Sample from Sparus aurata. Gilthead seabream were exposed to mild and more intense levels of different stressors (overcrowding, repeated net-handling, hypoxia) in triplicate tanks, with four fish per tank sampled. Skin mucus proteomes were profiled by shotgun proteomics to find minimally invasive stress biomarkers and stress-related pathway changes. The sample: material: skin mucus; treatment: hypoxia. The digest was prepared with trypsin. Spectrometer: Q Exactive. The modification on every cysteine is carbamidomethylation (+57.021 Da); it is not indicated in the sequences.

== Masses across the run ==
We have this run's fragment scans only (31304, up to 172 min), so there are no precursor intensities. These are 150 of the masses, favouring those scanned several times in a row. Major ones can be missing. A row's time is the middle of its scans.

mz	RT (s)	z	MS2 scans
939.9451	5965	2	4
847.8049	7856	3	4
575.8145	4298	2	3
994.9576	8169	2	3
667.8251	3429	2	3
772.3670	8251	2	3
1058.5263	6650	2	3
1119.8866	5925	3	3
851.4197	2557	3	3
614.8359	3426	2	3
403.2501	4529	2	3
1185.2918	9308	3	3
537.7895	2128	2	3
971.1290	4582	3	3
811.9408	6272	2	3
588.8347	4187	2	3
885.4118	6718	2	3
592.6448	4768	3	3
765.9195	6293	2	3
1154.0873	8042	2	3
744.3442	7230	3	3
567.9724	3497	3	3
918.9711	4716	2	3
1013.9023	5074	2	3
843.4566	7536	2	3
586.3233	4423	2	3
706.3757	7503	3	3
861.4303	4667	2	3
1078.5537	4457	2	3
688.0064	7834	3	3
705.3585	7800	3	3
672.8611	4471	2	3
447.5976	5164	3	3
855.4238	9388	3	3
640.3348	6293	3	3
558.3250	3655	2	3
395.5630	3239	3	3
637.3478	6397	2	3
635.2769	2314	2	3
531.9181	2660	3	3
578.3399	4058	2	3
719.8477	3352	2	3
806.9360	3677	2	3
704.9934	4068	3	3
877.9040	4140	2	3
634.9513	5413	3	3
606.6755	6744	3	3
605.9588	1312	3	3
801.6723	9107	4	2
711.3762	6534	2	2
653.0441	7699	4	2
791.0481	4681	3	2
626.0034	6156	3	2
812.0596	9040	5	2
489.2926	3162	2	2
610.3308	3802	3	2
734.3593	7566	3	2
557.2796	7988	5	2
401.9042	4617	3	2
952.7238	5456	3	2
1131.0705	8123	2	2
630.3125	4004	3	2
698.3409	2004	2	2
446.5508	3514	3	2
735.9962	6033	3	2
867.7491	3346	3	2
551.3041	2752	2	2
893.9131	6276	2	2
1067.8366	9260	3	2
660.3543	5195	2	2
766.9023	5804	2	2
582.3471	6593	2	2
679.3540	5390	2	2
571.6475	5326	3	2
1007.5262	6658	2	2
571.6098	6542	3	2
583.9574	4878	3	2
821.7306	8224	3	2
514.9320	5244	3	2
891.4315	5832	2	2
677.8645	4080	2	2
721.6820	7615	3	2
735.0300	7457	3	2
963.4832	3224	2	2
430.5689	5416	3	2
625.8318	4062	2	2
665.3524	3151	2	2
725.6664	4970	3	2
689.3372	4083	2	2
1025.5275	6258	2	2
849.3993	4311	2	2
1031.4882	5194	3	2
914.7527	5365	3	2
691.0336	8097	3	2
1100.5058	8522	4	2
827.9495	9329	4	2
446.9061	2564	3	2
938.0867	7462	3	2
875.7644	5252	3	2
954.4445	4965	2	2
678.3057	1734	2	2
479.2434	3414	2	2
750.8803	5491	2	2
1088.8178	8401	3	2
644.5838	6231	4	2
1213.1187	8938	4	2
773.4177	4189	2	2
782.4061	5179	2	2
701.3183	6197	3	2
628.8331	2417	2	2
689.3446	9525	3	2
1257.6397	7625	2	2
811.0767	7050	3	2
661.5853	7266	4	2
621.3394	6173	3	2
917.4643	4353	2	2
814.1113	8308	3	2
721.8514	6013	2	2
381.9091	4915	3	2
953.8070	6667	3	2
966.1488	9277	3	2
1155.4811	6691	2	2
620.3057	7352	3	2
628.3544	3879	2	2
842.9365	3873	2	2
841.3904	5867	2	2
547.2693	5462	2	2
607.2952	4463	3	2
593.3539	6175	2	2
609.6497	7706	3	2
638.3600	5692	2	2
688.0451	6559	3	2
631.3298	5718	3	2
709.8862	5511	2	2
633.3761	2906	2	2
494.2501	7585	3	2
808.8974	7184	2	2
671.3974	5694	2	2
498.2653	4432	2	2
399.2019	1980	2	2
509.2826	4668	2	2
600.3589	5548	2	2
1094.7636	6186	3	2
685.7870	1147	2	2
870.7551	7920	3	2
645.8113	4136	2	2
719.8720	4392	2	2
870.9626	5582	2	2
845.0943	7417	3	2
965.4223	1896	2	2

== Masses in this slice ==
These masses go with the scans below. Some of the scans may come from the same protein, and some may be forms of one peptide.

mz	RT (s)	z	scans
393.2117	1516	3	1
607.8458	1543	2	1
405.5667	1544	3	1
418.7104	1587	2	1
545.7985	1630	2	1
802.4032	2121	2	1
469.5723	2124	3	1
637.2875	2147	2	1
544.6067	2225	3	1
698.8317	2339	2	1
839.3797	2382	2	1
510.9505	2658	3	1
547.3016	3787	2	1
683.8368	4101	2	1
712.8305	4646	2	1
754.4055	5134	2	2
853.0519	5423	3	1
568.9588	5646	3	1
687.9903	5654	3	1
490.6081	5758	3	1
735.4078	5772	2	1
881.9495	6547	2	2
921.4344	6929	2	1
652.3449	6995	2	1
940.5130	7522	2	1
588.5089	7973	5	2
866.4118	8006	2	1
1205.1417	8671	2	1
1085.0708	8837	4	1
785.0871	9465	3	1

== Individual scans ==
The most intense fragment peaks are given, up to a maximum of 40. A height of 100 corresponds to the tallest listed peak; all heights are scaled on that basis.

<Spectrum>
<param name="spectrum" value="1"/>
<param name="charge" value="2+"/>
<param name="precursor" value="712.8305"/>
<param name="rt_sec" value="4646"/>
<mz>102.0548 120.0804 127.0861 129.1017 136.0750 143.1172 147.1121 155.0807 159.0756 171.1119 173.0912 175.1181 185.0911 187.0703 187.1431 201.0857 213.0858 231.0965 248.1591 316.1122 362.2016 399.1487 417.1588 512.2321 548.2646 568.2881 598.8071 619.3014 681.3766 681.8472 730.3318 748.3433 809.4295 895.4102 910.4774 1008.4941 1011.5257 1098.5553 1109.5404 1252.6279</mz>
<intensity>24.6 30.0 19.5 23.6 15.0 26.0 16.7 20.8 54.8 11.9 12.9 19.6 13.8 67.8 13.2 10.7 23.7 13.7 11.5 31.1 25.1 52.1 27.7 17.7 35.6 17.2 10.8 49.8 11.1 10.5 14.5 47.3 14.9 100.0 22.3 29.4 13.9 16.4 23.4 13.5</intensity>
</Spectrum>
Matched peaks: 102.0548: Imm-E | 120.0804: Imm-F | 129.1017: y1-H2O | 147.1121: y1 | 159.0756: a2 | 173.0912: AE-CO internal | 187.0703: b2 | 201.0857: AE internal | 213.0858: ET-H2O internal | 231.0965: ET internal | 248.1591: y2 | 316.1122: b3 | 362.2016: y3 | 399.1487: b4-H2O | 417.1588: b4 | 512.2321: b5-H2O | 548.2646: y5 | 619.3014: y6 | 730.3318: y7-H2O | 748.3433: y7 | 895.4102: y8 | 1008.4941: y9 | 1109.5404: y10
Assignment: DAETLFEAGENTK
ID confidence: very strong
Protein: Annexin (LOC115592787, A0A671XRZ8)

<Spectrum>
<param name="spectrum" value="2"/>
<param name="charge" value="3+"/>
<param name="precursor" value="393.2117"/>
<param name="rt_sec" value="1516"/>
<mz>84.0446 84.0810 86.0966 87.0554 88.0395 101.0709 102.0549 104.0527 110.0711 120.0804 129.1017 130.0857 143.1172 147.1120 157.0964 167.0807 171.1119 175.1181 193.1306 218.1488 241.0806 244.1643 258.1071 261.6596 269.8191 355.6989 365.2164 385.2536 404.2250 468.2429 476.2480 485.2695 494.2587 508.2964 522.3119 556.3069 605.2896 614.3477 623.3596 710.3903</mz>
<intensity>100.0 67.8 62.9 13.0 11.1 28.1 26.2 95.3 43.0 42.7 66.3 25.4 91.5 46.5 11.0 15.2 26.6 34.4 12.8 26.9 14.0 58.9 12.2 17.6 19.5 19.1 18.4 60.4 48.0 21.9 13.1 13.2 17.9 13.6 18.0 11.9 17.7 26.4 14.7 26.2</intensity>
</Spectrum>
Matched peaks: 84.0446: Imm-E-H2O | 84.0810: Imm-K-NH3 | 86.0966: Imm-L/I | 87.0554: Imm-N | 101.0709: Imm-Q | 102.0549: Imm-E | 120.0804: Imm-F | 129.1017: y1-H2O | 130.0857: y1-NH3 | 147.1120: y1 | 218.1488: y2 | 365.2164: y3 | 468.2429: b4-NH3 | 476.2480: y4-H2O | 485.2695: b4 | 494.2587: y4 | 556.3069: b5 | 605.2896: y5-NH3
Assignment: KLENAQEFAK
ID confidence: very strong
Protein: Trans-1,2-dihydrobenzene-1,2-diol dehydrogenase (LOC115580858, A0A671VNL1)

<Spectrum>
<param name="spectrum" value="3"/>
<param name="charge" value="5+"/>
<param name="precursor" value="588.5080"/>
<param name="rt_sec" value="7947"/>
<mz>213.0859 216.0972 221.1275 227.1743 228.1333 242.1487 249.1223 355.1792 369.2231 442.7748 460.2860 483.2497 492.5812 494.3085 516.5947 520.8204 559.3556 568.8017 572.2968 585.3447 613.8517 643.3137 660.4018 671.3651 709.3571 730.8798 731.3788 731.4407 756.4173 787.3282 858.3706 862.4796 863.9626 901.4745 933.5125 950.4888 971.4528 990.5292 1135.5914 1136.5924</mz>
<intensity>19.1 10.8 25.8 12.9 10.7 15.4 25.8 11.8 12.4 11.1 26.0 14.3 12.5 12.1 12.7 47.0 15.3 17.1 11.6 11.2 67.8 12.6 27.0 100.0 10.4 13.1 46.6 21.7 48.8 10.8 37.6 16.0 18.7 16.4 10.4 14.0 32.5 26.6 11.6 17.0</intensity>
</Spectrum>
Matched peaks: 216.0972: TN internal | 227.1743: LL internal | 242.1487: LQ internal | 369.2231: y3 | 442.7748: y7++ | 520.8204: y9++ | 585.3447: y10++ | 613.8517: y11++ | 671.3651: y12++ | 756.4173: y14++ | 787.3282: b7 | 858.3706: b8 | 863.9626: y16++ | 971.4528: b9
Assignment: FAHTNSEALLQSQGIDGEGVVLFRPPR
ID confidence: strong
Protein: Protein disulfide-isomerase (PDIA3, A0A671XUZ4)

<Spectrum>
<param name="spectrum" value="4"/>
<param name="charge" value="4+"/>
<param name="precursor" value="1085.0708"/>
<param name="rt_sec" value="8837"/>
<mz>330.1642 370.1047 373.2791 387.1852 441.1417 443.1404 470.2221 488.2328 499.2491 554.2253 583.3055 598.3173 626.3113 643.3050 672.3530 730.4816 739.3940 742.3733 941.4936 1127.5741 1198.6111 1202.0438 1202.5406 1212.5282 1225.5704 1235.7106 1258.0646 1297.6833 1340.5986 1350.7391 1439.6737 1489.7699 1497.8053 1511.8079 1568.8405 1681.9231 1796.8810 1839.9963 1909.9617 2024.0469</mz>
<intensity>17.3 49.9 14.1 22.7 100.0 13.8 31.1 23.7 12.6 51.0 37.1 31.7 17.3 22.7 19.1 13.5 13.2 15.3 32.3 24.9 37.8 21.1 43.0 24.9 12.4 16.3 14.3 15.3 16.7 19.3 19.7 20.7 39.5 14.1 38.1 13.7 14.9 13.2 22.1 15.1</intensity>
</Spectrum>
Matched peaks: no ion series assigned
Assignment: no reliable match

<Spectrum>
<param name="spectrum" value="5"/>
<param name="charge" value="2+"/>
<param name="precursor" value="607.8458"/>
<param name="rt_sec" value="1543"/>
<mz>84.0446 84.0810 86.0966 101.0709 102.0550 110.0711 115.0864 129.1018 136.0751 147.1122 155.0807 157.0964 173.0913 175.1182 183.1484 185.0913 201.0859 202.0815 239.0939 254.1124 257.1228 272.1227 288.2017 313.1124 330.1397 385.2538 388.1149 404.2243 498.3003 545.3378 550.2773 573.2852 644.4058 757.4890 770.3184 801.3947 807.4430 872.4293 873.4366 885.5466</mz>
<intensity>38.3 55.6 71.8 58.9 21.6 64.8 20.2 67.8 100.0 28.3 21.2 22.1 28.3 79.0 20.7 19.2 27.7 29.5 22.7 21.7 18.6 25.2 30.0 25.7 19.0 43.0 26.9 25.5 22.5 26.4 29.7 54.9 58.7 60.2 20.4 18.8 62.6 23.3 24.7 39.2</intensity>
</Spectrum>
Matched peaks: 84.0446: Imm-E-H2O | 84.0810: Imm-K-NH3 | 86.0966: Imm-L/I | 101.0709: Imm-Q | 102.0550: Imm-E | 175.1182: y1 | 202.0815: b2 | 313.1124: b3-NH3 | 330.1397: b3 | 498.3003: y8-H2O++ | 545.3378: y4 | 644.4058: y5 | 757.4890: y6 | 885.5466: y7
Assignment: SNQQIVEIKR
ID confidence: very strong
Protein: Annexin (LOC115592787, A0A671XRZ8)

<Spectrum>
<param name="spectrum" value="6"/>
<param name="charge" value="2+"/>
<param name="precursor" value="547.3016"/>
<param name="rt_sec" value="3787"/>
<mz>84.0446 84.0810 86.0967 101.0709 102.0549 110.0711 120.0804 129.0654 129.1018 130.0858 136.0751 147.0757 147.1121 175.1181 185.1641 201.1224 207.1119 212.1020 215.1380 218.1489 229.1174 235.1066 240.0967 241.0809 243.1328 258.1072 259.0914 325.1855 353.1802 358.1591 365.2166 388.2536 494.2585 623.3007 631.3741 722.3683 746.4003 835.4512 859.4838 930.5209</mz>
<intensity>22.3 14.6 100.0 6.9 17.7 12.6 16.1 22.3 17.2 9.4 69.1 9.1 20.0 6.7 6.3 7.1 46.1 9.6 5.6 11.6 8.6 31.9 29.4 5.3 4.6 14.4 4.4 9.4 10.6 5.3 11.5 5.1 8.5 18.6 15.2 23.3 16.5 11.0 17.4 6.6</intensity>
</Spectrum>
Matched peaks: 84.0446: Imm-Q-NH3 | 84.0810: Imm-K-NH3 | 86.0967: Imm-L/I | 101.0709: Imm-Q | 129.1018: y1-H2O | 130.0858: y1-NH3 | 136.0751: Imm-Y | 147.1121: y1 | 201.1224: LD-CO internal | 207.1119: a2 | 229.1174: LD internal | 235.1066: b2 | 388.2536: y3 | 631.3741: y6 | 746.4003: y7 | 859.4838: y8 | 930.5209: y9
Assignment: YALDSGVQLK
ID confidence: strong
Protein: Ribonuclease (RNASEH2A, A0A671YHT2)
Further peaks fit a co-eluting peptide: EQIVEEFAK, charge 2, m/z 546.78; its peaks: 218.1489: y2 | 258.1072: b2 | 365.2166: y3 | 494.2585: y4 | 623.3007: y5 | 722.3683: y6 | 835.4512: y7

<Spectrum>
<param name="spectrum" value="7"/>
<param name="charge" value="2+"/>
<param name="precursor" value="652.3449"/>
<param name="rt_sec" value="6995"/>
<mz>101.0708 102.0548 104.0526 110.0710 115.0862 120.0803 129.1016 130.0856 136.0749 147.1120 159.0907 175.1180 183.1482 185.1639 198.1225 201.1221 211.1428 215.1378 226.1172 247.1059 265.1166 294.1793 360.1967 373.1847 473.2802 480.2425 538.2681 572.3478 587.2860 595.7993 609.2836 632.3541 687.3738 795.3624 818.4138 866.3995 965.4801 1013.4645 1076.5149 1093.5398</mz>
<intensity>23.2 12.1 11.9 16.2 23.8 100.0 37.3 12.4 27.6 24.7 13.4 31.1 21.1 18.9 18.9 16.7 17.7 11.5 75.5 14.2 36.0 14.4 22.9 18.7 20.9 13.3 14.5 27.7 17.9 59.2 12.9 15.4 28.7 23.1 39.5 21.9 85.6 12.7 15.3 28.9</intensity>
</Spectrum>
Matched peaks: 101.0708: Imm-Q | 104.0526: Imm-M | 120.0803: Imm-F | 175.1180: y1 | 183.1482: a2 | 198.1225: PQ-CO internal | 211.1428: b2 | 226.1172: PQ internal | 360.1967: y3 | 373.1847: PQF internal | 473.2802: y4 | 538.2681: y9-H2O++ | 572.3478: y5 | 587.2860: y10-NH3++ | 595.7993: y10++ | 687.3738: y6 | 818.4138: y7 | 965.4801: y8 | 1076.5149: y9-NH3 | 1093.5398: y9
Assignment: IPQFMDVIGQR
ID confidence: very strong
Protein: Metalloendopeptidase (MEP1B, A0A671UT47)

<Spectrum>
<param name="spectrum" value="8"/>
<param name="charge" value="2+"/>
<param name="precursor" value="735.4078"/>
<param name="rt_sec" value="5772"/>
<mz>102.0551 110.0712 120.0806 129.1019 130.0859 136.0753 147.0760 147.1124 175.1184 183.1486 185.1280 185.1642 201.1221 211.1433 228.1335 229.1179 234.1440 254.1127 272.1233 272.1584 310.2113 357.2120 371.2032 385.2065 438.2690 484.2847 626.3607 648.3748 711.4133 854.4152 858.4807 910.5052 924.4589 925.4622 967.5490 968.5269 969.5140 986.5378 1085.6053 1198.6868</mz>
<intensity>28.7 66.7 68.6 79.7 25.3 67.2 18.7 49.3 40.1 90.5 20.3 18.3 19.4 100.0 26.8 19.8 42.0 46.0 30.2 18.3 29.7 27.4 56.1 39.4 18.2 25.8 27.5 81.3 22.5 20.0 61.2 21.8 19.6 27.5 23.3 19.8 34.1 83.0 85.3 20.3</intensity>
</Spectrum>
Matched peaks: 110.0712: Imm-H | 120.0806: Imm-F | 129.1019: y1-H2O | 130.0859: y1-NH3 | 147.0760: a2 | 147.1124: y1 | 183.1486: PL-CO internal | 211.1433: PL internal | 228.1335: VQ internal | 234.1440: y2 | 254.1127: b3-H2O | 272.1233: b3 | 310.2113: PLV internal | 357.2120: a4 | 371.2032: y3 | 385.2065: b4 | 438.2690: PLVQ internal | 648.3748: y11++ | 711.4133: y6 | 858.4807: y7 | 1085.6053: y9 | 1198.6868: y10
Assignment: SSPLVQFNLLHSK
ID confidence: very strong
Protein: AP-2 complex subunit alpha (AP2A1, A0A671YC99)

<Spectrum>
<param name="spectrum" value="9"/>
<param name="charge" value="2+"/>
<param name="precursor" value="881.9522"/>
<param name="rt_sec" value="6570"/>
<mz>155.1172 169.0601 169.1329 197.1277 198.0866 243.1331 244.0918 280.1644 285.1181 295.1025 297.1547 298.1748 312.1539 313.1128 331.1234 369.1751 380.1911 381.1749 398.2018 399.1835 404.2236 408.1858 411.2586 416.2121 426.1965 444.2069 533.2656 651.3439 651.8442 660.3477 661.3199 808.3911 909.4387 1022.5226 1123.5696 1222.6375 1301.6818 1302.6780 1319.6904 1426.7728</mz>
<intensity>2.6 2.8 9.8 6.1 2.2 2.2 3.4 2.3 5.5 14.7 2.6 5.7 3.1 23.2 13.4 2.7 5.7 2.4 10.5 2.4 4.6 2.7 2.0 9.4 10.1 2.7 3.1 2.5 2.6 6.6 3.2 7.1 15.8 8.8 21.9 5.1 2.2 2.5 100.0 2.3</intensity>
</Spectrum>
Matched peaks: 169.0601: b2-H2O | 169.1329: PV-CO internal | 197.1277: PV internal | 244.0918: b3 | 280.1644: SIP-H2O internal | 298.1748: SIP internal | 313.1128: b4-H2O | 331.1234: b4 | 404.2236: y4 | 411.2586: IPVT internal | 416.2121: a5 | 426.1965: b5-H2O | 444.2069: b5 | 533.2656: y5 | 651.3439: y12-H2O++ | 651.8442: y12-H2O++ isotope | 660.3477: y12++ | 661.3199: y6 | 808.3911: y7 | 909.4387: y8 | 1022.5226: y9 | 1123.5696: y10 | 1222.6375: y11 | 1301.6818: y12-H2O | 1302.6780: y12-H2O isotope | 1319.6904: y12
Assignment: EGGSIPVTLTFQEATGR
ID confidence: very strong
Protein: Cytosolic non-specific dipeptidase (CNDP2, A0A671W6L7)

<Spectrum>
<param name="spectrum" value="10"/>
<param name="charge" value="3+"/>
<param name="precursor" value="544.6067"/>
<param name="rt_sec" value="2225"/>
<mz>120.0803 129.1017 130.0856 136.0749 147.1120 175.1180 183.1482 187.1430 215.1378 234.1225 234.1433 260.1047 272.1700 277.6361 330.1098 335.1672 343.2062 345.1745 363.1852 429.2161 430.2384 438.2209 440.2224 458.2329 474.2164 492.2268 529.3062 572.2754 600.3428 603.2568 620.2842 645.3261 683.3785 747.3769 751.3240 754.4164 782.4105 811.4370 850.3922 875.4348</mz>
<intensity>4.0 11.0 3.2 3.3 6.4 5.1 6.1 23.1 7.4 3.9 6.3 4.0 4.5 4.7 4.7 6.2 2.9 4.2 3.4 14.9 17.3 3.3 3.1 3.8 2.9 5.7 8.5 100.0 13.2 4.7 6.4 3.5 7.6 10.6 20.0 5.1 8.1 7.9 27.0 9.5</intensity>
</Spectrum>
Matched peaks: 129.1017: y1-H2O | 130.0856: y1-NH3 | 147.1120: y1 | 234.1433: y2 | 260.1047: MQ internal | 277.6361: b5-H2O++ | 335.1672: b6++ | 345.1745: y3-H2O | 363.1852: y3 | 430.2384: a4 | 440.2224: b4-H2O | 458.2329: b4 | 474.2164: y4-H2O | 492.2268: y4 | 572.2754: b5 | 603.2568: y5-NH3 | 620.2842: y5 | 751.3240: y6 | 754.4164: a7 | 782.4105: b7 | 850.3922: y7
Assignment: REATNPLVMQEESK
ID confidence: very strong
Protein: Protein disulfide-isomerase (PDIA3, A0A671XUZ4)

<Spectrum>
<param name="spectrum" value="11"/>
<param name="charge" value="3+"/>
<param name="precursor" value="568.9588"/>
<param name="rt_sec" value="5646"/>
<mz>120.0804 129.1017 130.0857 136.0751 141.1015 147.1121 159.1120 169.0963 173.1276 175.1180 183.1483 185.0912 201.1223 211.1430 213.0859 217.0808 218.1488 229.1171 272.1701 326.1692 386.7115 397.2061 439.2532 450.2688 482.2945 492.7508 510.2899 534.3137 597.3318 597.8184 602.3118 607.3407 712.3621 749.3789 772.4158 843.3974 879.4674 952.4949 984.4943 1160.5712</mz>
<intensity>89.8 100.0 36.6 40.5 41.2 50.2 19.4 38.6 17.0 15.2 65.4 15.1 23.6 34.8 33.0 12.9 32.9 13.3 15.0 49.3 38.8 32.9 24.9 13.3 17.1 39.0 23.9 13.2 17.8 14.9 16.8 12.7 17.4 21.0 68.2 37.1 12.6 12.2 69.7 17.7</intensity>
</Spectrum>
Matched peaks: 120.0804: Imm-F | 129.1017: y1-H2O | 130.0857: y1-NH3 | 147.1121: y1 | 201.1223: y2-NH3 | 218.1488: y2 | 597.3318: y5 | 602.3118: b6 | 712.3621: y6 | 749.3789: b7 | 843.3974: y7 | 1160.5712: y10
Assignment: KSETVGFIMDHLEAK
ID confidence: very strong
Protein: Medium-chain acyl-CoA ligase ACSF2, mitochondrial (ACSF2, A0A671YHJ5)
Further peaks fit a co-eluting peptide: APLDIPIPDPAKEEAK, charge 3, m/z 568.65; its peaks: 169.0963: b2 | 397.2061: b4 | 510.2899: b5 | 607.3407: b6 | 772.4158: y7 | 984.4943: y9

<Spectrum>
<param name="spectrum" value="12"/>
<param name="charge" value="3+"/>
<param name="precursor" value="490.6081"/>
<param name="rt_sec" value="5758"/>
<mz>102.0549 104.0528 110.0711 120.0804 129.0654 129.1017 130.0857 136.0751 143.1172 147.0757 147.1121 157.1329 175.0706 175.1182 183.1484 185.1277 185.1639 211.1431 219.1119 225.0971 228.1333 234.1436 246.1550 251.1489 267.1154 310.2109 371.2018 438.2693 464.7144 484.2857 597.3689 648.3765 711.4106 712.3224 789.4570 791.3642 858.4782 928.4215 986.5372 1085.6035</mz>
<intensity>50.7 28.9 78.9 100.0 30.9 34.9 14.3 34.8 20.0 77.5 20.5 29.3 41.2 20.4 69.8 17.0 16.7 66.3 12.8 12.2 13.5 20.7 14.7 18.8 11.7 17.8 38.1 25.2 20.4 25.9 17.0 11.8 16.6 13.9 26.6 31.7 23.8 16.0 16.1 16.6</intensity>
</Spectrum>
The same neutral mass as scan 8, in a different charge state and at about the same time. Recurring here: scan 8's y1, y2, y3, y6, y7, y9 and y11++.
Matched peaks: 110.0711: Imm-H | 120.0804: Imm-F | 129.1017: y1-H2O | 130.0857: y1-NH3 | 147.0757: a2 | 147.1121: y1 | 175.0706: b2 | 183.1484: PL-CO internal | 211.1431: PL internal | 225.0971: HS internal | 228.1333: VQ internal | 234.1436: y2 | 251.1489: LH internal | 310.2109: PLV internal | 371.2018: y3 | 438.2693: PLVQ internal | 597.3689: y5 | 648.3765: y11++ | 711.4106: y6 | 858.4782: y7 | 1085.6035: y9
Assignment: SSPLVQFNLLHSK
ID confidence: very strong
Protein: AP-2 complex subunit alpha (AP2A1, A0A671YC99)

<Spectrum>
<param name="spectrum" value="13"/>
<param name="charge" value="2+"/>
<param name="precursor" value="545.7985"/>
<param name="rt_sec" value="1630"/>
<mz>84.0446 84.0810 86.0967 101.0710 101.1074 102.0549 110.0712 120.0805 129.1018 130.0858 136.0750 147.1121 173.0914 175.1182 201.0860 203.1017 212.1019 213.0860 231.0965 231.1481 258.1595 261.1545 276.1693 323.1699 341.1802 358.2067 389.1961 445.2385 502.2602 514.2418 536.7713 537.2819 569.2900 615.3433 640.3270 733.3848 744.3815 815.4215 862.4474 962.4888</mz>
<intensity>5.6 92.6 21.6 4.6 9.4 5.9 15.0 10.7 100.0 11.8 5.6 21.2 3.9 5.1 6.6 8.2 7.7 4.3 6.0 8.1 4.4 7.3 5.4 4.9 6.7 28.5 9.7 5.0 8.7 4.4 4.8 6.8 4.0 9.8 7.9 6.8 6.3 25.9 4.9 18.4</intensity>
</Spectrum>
Matched peaks: 84.0446: Imm-E-H2O | 84.0810: Imm-K-NH3 | 86.0967: Imm-L/I | 101.1074: a1 | 102.0549: Imm-E | 120.0805: Imm-F | 129.1018: y1-H2O | 130.0858: y1-NH3 | 147.1121: y1 | 173.0914: AE-CO internal | 201.0860: AE internal | 212.1019: PN internal | 258.1595: b2-H2O | 261.1545: y2 | 276.1693: b2 | 341.1802: y3-NH3 | 358.2067: y3 | 445.2385: y4 | 502.2602: y5 | 537.2819: prec-NH3++ | 615.3433: y6 | 733.3848: b7 | 744.3815: y7 | 815.4215: y8 | 962.4888: y9
Assignment: KFAELGSPNK
ID confidence: very strong
Protein: Cytosolic non-specific dipeptidase (CNDP2, A0A671W6L7)

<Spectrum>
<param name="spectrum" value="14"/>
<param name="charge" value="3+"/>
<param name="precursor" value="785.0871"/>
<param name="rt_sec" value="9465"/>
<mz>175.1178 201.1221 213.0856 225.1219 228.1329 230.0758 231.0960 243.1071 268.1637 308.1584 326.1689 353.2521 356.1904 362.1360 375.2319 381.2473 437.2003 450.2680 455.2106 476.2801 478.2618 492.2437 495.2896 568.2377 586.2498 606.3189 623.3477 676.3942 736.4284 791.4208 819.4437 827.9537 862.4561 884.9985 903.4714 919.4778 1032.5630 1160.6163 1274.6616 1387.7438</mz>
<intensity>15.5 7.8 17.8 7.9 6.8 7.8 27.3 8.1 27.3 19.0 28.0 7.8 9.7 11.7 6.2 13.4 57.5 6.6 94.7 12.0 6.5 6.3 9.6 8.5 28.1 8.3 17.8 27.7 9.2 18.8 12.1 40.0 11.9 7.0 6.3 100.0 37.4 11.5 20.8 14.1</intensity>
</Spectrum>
Matched peaks: 175.1178: y1 | 201.1221: SL internal | 213.0856: TE-H2O internal | 225.1219: b2 | 228.1329: LN internal | 231.0960: TE internal | 243.1071: NQ internal | 268.1637: LPG internal | 308.1584: b3-H2O | 326.1689: b3 | 356.1904: LNQ internal | 362.1360: TEM internal | 375.2319: y3 | 381.2473: LPGI internal | 437.2003: b4-H2O | 455.2106: b4 | 476.2801: y4 | 495.2896: PGILN internal | 568.2377: b5-H2O | 586.2498: b5 | 623.3477: PGILNQ internal | 676.3942: y6 | 791.4208: y7 | 819.4437: y16-NH3++ | 827.9537: y16++ | 862.4561: y8 | 919.4778: y9 | 1032.5630: y10 | 1160.6163: y11 | 1274.6616: y12 | 1387.7438: y13
Assignment: [-17.0265]-QLTEMLPGILNQLGADSLTSLR
ID confidence: very strong
Protein: Transcription factor BTF3 (BTF3, A0A671VZR6)

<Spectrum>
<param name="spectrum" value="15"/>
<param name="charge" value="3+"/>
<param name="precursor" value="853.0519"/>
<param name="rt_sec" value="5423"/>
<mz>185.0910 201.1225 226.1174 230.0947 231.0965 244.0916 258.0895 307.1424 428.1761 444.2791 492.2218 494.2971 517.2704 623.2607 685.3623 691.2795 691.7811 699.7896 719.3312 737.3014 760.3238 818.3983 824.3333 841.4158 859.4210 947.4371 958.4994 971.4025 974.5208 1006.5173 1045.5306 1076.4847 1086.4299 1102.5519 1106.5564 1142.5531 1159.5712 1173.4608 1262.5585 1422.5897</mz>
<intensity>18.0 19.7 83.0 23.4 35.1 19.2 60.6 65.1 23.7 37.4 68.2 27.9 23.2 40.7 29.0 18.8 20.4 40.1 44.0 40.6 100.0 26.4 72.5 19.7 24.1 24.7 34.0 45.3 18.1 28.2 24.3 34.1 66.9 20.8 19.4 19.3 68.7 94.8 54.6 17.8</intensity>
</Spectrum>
Matched peaks: 201.1225: LS internal | 226.1174: PQ internal | 307.1424: y2 | 428.1761: PQSD internal | 492.2218: y4 | 623.2607: y5 | 685.3623: b5 | 691.2795: y12-NH3++ | 691.7811: y12-NH3++ isotope | 699.7896: y12++ | 737.3014: y6 | 824.3333: y7 | 841.4158: b7-H2O | 859.4210: b7 | 958.4994: b8 | 971.4025: y8 | 1045.5306: b9 | 1086.4299: y9 | 1102.5519: b10 | 1142.5531: b11-NH3 | 1159.5712: b11 | 1173.4608: y10
Assignment: KWEQLSSVSGGPQSDFSNMGQCK
ID confidence: very strong
Protein: Metalloendopeptidase (MEP1B, A0A671UT47)

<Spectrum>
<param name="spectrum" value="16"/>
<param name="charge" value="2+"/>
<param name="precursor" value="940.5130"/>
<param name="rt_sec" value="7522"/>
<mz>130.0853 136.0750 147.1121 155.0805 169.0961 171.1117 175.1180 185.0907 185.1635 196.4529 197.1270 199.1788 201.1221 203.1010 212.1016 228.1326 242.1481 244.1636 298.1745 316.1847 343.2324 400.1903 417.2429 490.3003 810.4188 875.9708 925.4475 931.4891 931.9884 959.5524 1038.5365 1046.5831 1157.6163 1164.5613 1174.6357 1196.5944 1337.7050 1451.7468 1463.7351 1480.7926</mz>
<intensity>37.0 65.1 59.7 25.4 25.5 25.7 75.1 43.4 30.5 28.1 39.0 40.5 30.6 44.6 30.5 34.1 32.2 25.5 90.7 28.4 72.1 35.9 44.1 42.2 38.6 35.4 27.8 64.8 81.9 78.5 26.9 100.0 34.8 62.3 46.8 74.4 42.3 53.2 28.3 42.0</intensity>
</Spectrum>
Matched peaks: 130.0853: y1-NH3 | 136.0750: Imm-Y | 147.1121: y1 | 171.1117: GL internal | 185.0907: b2-H2O | 197.1270: PV internal | 203.1010: b2 | 228.1326: LN internal | 298.1745: b3-H2O | 316.1847: b3 | 343.2324: y3 | 490.3003: y4 | 931.9884: prec-NH3++ | 959.5524: y9 | 1046.5831: y10 | 1157.6163: y11-NH3 | 1174.6357: y11 | 1337.7050: y12 | 1451.7468: y13
Assignment: TTILNYQSPTTGLFPVK
ID confidence: very strong
Protein: Phosphorylase b kinase regulatory subunit (PHKB, A0A671TP95)

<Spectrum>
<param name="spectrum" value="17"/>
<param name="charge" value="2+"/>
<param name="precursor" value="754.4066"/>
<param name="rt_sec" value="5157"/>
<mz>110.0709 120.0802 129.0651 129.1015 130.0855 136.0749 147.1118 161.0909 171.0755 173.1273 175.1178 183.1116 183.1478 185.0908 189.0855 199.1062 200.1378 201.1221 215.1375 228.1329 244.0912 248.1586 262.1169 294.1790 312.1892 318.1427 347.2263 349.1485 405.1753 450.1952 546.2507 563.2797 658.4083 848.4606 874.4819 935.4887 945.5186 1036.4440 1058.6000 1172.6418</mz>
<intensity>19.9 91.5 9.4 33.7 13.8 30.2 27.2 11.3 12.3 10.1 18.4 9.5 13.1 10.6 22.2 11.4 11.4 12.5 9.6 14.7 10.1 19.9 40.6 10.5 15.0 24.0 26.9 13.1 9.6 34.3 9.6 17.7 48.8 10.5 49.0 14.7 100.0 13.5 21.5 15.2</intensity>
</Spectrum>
Matched peaks: 120.0802: Imm-F | 129.1015: y1-H2O | 130.0855: y1-NH3 | 147.1118: y1 | 161.0909: a2 | 171.0755: b2-H2O | 173.1273: VT-CO internal | 183.1116: VT-H2O internal | 189.0855: b2 | 199.1062: PT internal | 200.1378: NI-CO internal | 201.1221: VT internal | 215.1375: TI internal | 228.1329: NI internal | 248.1586: y2 | 262.1169: FN internal | 294.1790: PTI-H2O internal | 312.1892: PTI internal | 318.1427: b3-H2O | 347.2263: y3 | 349.1485: SFN internal | 450.1952: b4 | 546.2507: b5-NH3 | 563.2797: b5 | 658.4083: y6 | 874.4819: y8 | 945.5186: y9 | 1058.6000: y10 | 1172.6418: y11
Assignment: TSFNIASEPTIVTK
ID confidence: very strong
Protein: Metalloendopeptidase (MEP1B, A0A671UT47)

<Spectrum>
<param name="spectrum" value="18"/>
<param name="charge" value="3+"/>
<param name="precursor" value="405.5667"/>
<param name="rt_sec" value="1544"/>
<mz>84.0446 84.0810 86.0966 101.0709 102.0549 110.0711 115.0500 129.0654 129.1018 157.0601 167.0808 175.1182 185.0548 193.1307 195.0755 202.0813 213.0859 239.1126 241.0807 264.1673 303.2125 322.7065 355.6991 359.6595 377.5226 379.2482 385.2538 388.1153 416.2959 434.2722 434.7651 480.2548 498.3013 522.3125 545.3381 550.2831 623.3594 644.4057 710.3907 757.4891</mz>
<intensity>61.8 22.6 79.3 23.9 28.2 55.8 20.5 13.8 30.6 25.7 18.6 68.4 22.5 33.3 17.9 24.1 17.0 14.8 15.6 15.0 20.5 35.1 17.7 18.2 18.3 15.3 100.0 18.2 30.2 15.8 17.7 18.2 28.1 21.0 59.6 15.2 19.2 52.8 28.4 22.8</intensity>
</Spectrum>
Same neutral mass as scan 5, at another charge and at about the same time. Shared peaks include scan 5's b2, y1, y4, y5 and y6.
Matched peaks: 84.0446: Imm-E-H2O | 84.0810: Imm-K-NH3 | 86.0966: Imm-L/I | 101.0709: Imm-Q | 102.0549: Imm-E | 175.1182: y1 | 185.0548: b2-NH3 | 202.0813: b2 | 264.1673: y4-H2O++ | 303.2125: y2 | 322.7065: y5++ | 379.2482: y6++ | 416.2959: y3 | 434.2722: y7-H2O++ | 434.7651: y7-NH3++ | 498.3013: y8-H2O++ | 545.3381: y4 | 644.4057: y5 | 757.4891: y6
Assignment: SNQQIVEIKR
ID confidence: very strong
Protein: Annexin (LOC115592787, A0A671XRZ8)
Further peaks fit a co-eluting peptide: EEM[+15.9949]PSTHPIR, charge 3, m/z 404.86; its peaks: 385.2538: y3 | 522.3125: y4 | 623.3594: y5 | 710.3907: y6

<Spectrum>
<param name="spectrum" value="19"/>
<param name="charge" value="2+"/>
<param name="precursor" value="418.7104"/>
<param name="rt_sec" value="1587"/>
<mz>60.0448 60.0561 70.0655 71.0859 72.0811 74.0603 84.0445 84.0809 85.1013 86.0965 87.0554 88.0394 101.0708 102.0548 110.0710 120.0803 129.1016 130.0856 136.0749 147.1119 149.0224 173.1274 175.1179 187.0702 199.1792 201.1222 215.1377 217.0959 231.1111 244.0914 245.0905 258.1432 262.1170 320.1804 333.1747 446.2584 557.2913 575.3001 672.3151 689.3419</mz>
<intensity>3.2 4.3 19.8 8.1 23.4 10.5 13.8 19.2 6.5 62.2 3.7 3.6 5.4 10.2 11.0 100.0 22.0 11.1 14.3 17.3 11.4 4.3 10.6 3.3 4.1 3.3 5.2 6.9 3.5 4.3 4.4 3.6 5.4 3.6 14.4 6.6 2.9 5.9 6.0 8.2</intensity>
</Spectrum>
Matched peaks: 84.0445: Imm-E-H2O | 84.0809: Imm-K-NH3 | 86.0965: Imm-L/I | 87.0554: Imm-N | 102.0548: Imm-E | 120.0803: Imm-F | 129.1016: y1-H2O | 130.0856: y1-NH3 | 147.1119: y1 | 187.0702: GE internal | 244.0914: NE internal | 245.0905: b2-NH3 | 258.1432: y2-H2O | 262.1170: b2 | 333.1747: y3 | 446.2584: y4 | 557.2913: y5-H2O | 575.3001: y5 | 672.3151: y6-NH3 | 689.3419: y6
Assignment: FNELGEK
ID confidence: strong
Protein: Protein disulfide-isomerase (PDIA3, A0A671XUZ4)

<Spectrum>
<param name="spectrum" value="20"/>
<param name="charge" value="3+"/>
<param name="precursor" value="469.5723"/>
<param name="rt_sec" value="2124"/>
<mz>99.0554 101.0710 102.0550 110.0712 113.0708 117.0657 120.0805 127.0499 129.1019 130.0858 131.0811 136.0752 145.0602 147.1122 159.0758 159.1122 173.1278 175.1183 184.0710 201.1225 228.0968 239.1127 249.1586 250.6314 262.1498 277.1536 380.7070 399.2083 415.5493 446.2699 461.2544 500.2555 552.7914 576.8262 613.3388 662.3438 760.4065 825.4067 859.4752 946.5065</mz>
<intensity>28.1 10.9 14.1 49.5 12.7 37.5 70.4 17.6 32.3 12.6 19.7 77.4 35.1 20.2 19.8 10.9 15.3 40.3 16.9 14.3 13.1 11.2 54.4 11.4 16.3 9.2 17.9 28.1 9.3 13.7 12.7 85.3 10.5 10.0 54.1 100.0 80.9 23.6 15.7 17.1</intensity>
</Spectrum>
Matched peaks: 110.0712: Imm-H | 117.0657: a2 | 120.0805: Imm-F | 127.0499: b2-H2O | 131.0811: GT-CO internal | 145.0602: b2 | 159.0758: GT internal | 175.1183: y1 | 184.0710: b3-H2O | 239.1127: TH internal | 250.6314: y4++ | 262.1498: y2 | 380.7070: y6++ | 399.2083: y3 | 500.2555: y4 | 552.7914: y10++ | 613.3388: y5 | 760.4065: y6 | 859.4752: y7 | 946.5065: y8
Assignment: GSGTGTSVFITHSR
ID confidence: very strong
Protein: Metalloendopeptidase (MEP1B, A0A671UT47)

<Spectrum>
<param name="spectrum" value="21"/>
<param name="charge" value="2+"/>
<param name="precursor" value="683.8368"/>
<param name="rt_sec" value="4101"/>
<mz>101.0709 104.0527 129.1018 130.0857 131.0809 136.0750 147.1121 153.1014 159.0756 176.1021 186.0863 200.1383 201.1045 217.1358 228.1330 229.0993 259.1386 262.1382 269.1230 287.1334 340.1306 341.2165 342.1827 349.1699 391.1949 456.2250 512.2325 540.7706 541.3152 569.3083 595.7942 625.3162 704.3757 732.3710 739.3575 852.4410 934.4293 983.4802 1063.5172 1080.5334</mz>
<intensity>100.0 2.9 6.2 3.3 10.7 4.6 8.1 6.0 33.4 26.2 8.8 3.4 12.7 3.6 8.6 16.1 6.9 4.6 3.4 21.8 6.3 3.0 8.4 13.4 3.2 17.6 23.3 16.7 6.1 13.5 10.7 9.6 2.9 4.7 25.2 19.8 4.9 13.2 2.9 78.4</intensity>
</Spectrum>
Matched peaks: 101.0709: Imm-Q | 104.0527: Imm-M | 129.1018: y1-H2O | 130.0857: y1-NH3 | 131.0809: a2 | 136.0750: Imm-Y | 147.1121: y1 | 159.0756: b2 | 186.0863: GQ internal | 200.1383: IN-CO internal | 201.1045: PM-CO internal | 228.1330: IN internal | 229.0993: PM internal | 259.1386: a3 | 262.1382: y2 | 269.1230: b3-H2O | 287.1334: b3 | 341.2165: INI internal | 342.1827: PMI internal | 349.1699: y3 | 391.1949: NIY internal | 456.2250: PMIN internal | 512.2325: y4 | 540.7706: y9++ | 569.3083: PMINI internal | 595.7942: y10-H2O++ | 625.3162: y5 | 732.3710: PMINIY internal | 739.3575: y6 | 852.4410: y7 | 983.4802: y8 | 1080.5334: y9
Assignment: TGQPMINIYSDK
ID confidence: very strong
Protein: TAF15 RNA polymerase II, TATA box binding protein (TBP)-associated factor (taf15, A0A671WAD5)

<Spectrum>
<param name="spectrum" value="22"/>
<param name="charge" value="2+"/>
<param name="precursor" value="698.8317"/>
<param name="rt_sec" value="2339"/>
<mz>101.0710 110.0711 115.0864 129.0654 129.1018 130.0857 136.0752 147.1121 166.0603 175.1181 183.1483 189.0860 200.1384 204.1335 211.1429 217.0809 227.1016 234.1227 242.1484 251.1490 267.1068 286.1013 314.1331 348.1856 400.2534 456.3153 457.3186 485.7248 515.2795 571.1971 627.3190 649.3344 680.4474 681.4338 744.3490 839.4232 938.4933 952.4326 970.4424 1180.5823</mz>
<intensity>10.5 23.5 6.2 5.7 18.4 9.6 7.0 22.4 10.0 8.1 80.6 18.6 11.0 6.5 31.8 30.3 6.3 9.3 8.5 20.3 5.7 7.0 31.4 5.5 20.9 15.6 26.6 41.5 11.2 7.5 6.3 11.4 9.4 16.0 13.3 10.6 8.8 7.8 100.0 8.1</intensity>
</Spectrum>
Matched peaks: 129.1018: y1-H2O | 130.0857: y1-NH3 | 147.1121: y1 | 183.1483: PI-CO internal | 189.0860: a2 | 211.1429: PI internal | 217.0809: b2 | 227.1016: EP internal | 314.1331: b3 | 400.2534: y4 | 485.7248: y9++ | 515.2795: y5 | 571.1971: PENN[+0.9840]D internal | 744.3490: y7 | 952.4326: y9-H2O | 970.4424: y9 | 1180.5823: y11
Assignment: SEPIPENN[+0.9840]DGPVK
ID confidence: weak
Runners-up: SEPIPEN[+0.9840]NDGPVK [weak]
The fragments leave the site open.
Protein: Protein disulfide-isomerase (PDIA3, A0A671XUZ4)

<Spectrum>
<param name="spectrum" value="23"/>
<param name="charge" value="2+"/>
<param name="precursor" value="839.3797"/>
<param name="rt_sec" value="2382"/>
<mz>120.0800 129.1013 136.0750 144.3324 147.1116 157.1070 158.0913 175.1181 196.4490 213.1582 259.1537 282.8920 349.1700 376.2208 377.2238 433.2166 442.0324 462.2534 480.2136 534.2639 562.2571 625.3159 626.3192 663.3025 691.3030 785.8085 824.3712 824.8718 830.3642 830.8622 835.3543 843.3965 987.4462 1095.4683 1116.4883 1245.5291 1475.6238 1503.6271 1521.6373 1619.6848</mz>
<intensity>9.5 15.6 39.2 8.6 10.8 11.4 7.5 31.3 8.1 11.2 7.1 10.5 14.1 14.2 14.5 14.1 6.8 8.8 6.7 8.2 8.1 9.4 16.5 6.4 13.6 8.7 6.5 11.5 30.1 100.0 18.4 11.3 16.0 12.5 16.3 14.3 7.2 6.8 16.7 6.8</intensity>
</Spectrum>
Matched peaks: 120.0800: Imm-F | 136.0750: Imm-Y | 157.1070: y1-H2O | 158.0913: y1-NH3 | 175.1181: y1 | 433.2166: b3 | 534.2639: a4 | 562.2571: b4 | 663.3025: a5 | 691.3030: b5 | 830.3642: prec-H2O++ | 830.8622: prec-NH3++ | 835.3543: b7 | 843.3965: y7 | 987.4462: y9 | 1095.4683: b9 | 1116.4883: y10 | 1245.5291: y11 | 1503.6271: b13 | 1521.6373: y13
Assignment: RFEEEGSPYYSSAR
ID confidence: very strong
Protein: Methylcrotonoyl-CoA carboxylase beta chain, mitochondrial (MCCC2, A0A671XJV2)

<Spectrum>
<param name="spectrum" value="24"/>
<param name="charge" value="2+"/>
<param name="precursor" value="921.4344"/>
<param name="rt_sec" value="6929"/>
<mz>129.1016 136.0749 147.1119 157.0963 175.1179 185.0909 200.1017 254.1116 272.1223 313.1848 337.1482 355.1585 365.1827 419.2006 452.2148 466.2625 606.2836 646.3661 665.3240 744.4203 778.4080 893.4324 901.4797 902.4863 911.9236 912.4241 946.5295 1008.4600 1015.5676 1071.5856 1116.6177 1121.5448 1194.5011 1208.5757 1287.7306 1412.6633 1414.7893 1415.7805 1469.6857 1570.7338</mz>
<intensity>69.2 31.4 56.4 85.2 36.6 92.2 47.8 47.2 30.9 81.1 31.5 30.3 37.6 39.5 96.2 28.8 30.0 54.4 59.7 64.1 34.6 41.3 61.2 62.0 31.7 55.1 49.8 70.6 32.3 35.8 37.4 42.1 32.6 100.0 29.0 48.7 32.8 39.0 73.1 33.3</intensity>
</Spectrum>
Matched peaks: 129.1016: y1-H2O | 147.1119: y1 | 157.0963: a2 | 185.0909: b2 | 254.1116: b3-H2O | 272.1223: b3 | 355.1585: b4-H2O | 365.1827: y3 | 452.2148: y4 | 665.3240: y6 | 778.4080: y7 | 893.4324: y8 | 912.4241: prec-H2O++ | 1008.4600: y9 | 1121.5448: y10 | 1208.5757: y11 | 1412.6633: y13 | 1469.6857: y14 | 1570.7338: y15
Assignment: SPSTGGFSLDDINVSSMK
ID confidence: very strong
Protein: Metalloendopeptidase (MEP1B, A0A671UT47)

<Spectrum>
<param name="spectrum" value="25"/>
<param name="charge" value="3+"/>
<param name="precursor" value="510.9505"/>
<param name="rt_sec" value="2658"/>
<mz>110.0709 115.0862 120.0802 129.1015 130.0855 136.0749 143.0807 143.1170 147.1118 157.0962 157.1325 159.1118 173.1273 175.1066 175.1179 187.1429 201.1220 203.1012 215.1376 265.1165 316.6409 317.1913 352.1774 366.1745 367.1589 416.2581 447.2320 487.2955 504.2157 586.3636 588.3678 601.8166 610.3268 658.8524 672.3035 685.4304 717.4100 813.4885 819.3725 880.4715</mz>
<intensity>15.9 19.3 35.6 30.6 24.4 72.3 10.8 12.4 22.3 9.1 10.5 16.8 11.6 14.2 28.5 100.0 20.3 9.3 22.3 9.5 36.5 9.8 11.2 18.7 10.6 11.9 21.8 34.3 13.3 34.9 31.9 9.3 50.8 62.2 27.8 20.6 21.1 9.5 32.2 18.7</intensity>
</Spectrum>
Matched peaks: 110.0709: Imm-H | 115.0862: AA-CO internal | 143.0807: AA internal | 175.1179: y1 | 187.1429: a2 | 215.1376: b2 | 317.1913: y3 | 367.1589: PPGD internal | 416.2581: y4 | 487.2955: y5 | 504.2157: PPGDH internal | 586.3636: y6 | 601.8166: y12-NH3++ | 610.3268: y12++ | 658.8524: y13++ | 685.4304: y7 | 813.4885: y8
Assignment: TLPPGDHQVVAVAAR
ID confidence: very strong
Protein: Trans-1,2-dihydrobenzene-1,2-diol dehydrogenase (LOC115580858, A0A671VNL1)

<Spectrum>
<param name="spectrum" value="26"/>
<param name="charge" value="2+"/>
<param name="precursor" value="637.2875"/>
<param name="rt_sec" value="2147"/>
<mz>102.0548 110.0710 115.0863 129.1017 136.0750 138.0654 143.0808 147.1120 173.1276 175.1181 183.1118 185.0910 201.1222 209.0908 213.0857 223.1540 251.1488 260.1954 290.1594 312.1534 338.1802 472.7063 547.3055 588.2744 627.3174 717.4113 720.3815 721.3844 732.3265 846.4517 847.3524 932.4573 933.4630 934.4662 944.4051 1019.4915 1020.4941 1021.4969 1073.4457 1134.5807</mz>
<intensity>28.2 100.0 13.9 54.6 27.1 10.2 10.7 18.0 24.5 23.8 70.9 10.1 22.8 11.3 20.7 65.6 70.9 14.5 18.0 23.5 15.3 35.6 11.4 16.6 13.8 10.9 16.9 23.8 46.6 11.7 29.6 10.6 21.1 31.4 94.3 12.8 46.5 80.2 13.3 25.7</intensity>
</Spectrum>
Matched peaks: 102.0548: Imm-E | 136.0750: Imm-Y | 173.1276: a2 | 175.1181: y1 | 183.1118: b2-H2O | 201.1222: b2 | 312.1534: b3-H2O | 338.1802: y2 | 472.7063: y8++ | 588.2744: y4 | 732.3265: y6 | 847.3524: y7 | 944.4051: y8 | 1073.4457: y9
Assignment: VTEPDGSSYYR
ID confidence: very strong
Protein: Metalloendopeptidase (MEP1B, A0A671UT47)

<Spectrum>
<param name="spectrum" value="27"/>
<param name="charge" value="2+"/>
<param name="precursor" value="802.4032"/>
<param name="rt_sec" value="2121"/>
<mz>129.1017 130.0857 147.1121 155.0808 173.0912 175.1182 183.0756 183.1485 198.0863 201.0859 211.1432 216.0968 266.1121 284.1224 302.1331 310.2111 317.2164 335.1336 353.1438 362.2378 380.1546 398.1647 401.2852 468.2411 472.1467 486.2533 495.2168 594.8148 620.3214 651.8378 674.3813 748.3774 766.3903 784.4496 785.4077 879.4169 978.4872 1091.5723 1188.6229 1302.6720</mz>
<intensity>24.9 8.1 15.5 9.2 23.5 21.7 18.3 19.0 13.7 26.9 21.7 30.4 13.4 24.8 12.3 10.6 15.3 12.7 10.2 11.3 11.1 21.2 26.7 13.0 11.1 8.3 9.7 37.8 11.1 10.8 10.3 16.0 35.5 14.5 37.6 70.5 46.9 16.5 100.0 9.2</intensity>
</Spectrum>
Matched peaks: 129.1017: y1-H2O | 130.0857: y1-NH3 | 147.1121: y1 | 173.0912: a2 | 183.0756: b2-H2O | 183.1485: PL-CO internal | 198.0863: TN-H2O internal | 201.0859: b2 | 211.1432: PL internal | 216.0968: TN internal | 284.1224: b3-H2O | 302.1331: b3 | 310.2111: PLV internal | 362.2378: y3 | 398.1647: b4-H2O | 495.2168: b5-H2O | 594.8148: y10++ | 620.3214: y5 | 651.8378: y11++ | 748.3774: y6 | 879.4169: y7 | 978.4872: y8 | 1091.5723: y9 | 1188.6229: y10 | 1302.6720: y11
Assignment: EATNPLVMQEESKK
ID confidence: very strong
Protein: Protein disulfide-isomerase (PDIA3, A0A671XUZ4)

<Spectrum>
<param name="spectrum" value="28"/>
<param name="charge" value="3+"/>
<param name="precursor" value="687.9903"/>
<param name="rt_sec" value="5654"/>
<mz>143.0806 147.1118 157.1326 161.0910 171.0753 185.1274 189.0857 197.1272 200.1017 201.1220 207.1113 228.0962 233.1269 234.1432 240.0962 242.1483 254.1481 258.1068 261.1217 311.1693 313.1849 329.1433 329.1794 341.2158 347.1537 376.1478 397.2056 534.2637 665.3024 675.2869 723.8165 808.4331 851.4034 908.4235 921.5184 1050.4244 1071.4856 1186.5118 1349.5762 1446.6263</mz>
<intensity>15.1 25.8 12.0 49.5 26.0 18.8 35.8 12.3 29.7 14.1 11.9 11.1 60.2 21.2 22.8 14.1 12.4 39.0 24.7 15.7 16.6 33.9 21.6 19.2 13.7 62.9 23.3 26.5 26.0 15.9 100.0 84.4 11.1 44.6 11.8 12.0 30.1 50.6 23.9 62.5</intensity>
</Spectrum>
Matched peaks: 147.1118: y1 | 157.1326: AL-CO internal | 161.0910: a2 | 171.0753: b2-H2O | 185.1274: AL internal | 189.0857: b2 | 197.1272: VP internal | 233.1269: PY-CO internal | 234.1432: y2 | 242.1483: ALG internal | 254.1481: GVP internal | 258.1068: b3-H2O | 261.1217: PY internal | 329.1433: b4-H2O | 329.1794: SALG internal | 341.2158: ALGV internal | 347.1537: b4 | 376.1478: PYD internal | 397.2056: y3 | 534.2637: y4 | 665.3024: y5 | 675.2869: y11++ | 723.8165: y12++ | 851.4034: y7 | 908.4235: y8 | 1071.4856: y9 | 1186.5118: y10 | 1349.5762: y11 | 1446.6263: y12
Assignment: TSSALGVPYDYGSVMHYSK
ID confidence: very strong
Protein: Metalloendopeptidase (MEP1B, A0A671UT47)

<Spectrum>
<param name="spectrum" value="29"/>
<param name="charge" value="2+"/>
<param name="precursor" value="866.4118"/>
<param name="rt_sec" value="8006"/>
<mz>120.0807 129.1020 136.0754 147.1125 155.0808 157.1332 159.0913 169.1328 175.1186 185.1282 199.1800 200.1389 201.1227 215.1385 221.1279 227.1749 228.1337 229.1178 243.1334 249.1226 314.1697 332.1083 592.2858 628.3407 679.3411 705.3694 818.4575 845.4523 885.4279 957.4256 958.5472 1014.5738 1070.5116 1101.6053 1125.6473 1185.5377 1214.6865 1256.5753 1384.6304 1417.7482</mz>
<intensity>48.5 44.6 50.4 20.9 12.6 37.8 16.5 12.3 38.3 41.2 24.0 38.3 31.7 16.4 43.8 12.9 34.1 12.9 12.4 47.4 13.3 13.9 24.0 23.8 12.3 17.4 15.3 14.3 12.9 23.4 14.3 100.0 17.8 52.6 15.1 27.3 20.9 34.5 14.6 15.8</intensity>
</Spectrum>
Matched peaks: 120.0807: Imm-F | 136.0754: Imm-Y | 175.1186: y1 | 221.1279: a2 | 249.1226: b2 | 679.3411: y5 | 957.4256: y7 | 1070.5116: y8 | 1185.5377: y9 | 1256.5753: y10 | 1384.6304: y11
Assignment: TFVQADIYDEFVER
ID confidence: very strong
Protein: aldehyde dehydrogenase (NAD(+)) (ALDH2, A0A671XID6)
Further peaks fit a co-eluting peptide: ALESDLSPVLIMATNR, charge 2, m/z 865.46; its peaks: 185.1282: b2 | 314.1697: b3 | 592.2858: y5 | 705.3694: y6 | 818.4575: y7 | 1014.5738: y9 | 1101.6053: y10 | 1214.6865: y11

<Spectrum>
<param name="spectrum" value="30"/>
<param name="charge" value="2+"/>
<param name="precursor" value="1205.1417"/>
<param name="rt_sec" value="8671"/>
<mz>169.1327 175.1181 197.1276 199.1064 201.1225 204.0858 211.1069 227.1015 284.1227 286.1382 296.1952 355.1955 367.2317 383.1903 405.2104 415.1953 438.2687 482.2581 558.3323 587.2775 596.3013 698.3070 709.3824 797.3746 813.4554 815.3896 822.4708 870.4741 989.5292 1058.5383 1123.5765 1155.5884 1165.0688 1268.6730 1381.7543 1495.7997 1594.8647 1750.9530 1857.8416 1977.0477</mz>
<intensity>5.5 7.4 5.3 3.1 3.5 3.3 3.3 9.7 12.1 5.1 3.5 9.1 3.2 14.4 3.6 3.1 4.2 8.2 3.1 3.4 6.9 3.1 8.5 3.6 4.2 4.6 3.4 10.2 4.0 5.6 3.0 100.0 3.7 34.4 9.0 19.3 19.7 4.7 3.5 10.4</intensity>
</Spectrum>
Matched peaks: 175.1181: y1 | 199.1064: PE-CO internal | 201.1225: a2 | 211.1069: b2-H2O | 227.1015: PE internal | 284.1227: PEG internal | 286.1382: b3 | 383.1903: PEGV internal | 415.1953: b4-H2O | 438.2687: NILP internal | 482.2581: PEGVV internal | 558.3323: y6 | 596.3013: PEGVVN internal | 698.3070: b7-H2O | 797.3746: b8-H2O | 813.4554: y9 | 815.3896: b8 | 870.4741: y10 | 1058.5383: y12 | 1123.5765: b11-H2O | 1155.5884: y13 | 1268.6730: y14 | 1381.7543: y15 | 1495.7997: y16 | 1594.8647: y17 | 1750.9530: y19 | 1977.0477: y21
Assignment: EVGFPEGVVNILPGMGPSAGAAIAR
ID confidence: strong
Protein: aldehyde dehydrogenase (NAD(+)) (ALDH2, A0A671XID6)

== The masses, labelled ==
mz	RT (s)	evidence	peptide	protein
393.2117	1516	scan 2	KLENAQEFAK	Trans-1,2-dihydrobenzene-1,2-diol dehydrogenase (A0A671VNL1)
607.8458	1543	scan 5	SNQQIVEIKR	Annexin (A0A671XRZ8)
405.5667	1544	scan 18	SNQQIVEIKR	Annexin (A0A671XRZ8)
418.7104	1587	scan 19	FNELGEK	PDIA3
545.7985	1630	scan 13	KFAELGSPNK	CNDP2
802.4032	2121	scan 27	EATNPLVMQEESKK	PDIA3
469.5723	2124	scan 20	GSGTGTSVFITHSR	MEP1B
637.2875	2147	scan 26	VTEPDGSSYYR	MEP1B
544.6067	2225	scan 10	REATNPLVMQEESK	PDIA3
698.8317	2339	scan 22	SEPIPENN[+0.9840]DGPVK (site uncertain)	PDIA3
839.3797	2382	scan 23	RFEEEGSPYYSSAR	MCCC2
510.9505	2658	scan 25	TLPPGDHQVVAVAAR	Trans-1,2-dihydrobenzene-1,2-diol dehydrogenase (A0A671VNL1)
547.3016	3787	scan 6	YALDSGVQLK	RNASEH2A
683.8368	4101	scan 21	TGQPMINIYSDK	taf15
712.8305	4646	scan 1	DAETLFEAGENTK	Annexin (A0A671XRZ8)
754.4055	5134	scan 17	TSFNIASEPTIVTK	MEP1B
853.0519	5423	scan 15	KWEQLSSVSGGPQSDFSNMGQCK	MEP1B
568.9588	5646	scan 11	KSETVGFIMDHLEAK	ACSF2
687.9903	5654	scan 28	TSSALGVPYDYGSVMHYSK	MEP1B
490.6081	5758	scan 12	SSPLVQFNLLHSK	AP2A1
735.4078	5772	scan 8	SSPLVQFNLLHSK	AP2A1
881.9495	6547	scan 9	EGGSIPVTLTFQEATGR	CNDP2
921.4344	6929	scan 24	SPSTGGFSLDDINVSSMK	MEP1B
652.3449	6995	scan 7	IPQFMDVIGQR	MEP1B
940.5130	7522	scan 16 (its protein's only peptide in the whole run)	TTILNYQSPTTGLFPVK	PHKB (rests on one peptide)
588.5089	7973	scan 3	FAHTNSEALLQSQGIDGEGVVLFRPPR	PDIA3
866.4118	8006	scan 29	TFVQADIYDEFVER	ALDH2
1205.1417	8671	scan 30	EVGFPEGVVNILPGMGPSAGAAIAR	ALDH2
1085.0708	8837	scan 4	unknown	-
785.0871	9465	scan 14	[-17.0265]-QLTEMLPGILNQLGADSLTSLR	BTF3

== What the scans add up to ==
- Scans 1, 5 and 18: 2 peptides of Annexin (LOC115592787, A0A671XRZ8). These scans cover residues 145-154 and 202-214 of its 346 residues.
- Scans 2 and 25: 2 peptides of Trans-1,2-dihydrobenzene-1,2-diol dehydrogenase (LOC115580858, A0A671VNL1). These scans cover residues 61-85 of its 372 residues.
- Scans 3, 10, 19, 22 and 27: 5 peptides of Protein disulfide-isomerase (PDIA3, A0A671XUZ4). These scans cover residues 177-203, 360-372, 409-415 and 475-489 of its 504 residues.
- Scans 7, 15, 17, 20, 24, 26 and 28: 7 peptides of Metalloendopeptidase (MEP1B, A0A671UT47). These scans cover residues 193-236, 281-303, 401-418 and 542-566 of its 683 residues.
- Scans 9 and 13: 2 peptides of Cytosolic non-specific dipeptidase (CNDP2, A0A671W6L7). These scans cover residues 364-373 and 414-430 of its 474 residues.
- Scans 29 and 30: 2 peptides of aldehyde dehydrogenase (NAD(+)) (ALDH2, A0A671XID6). These scans cover residues 231-255 and 329-342 of its 521 residues.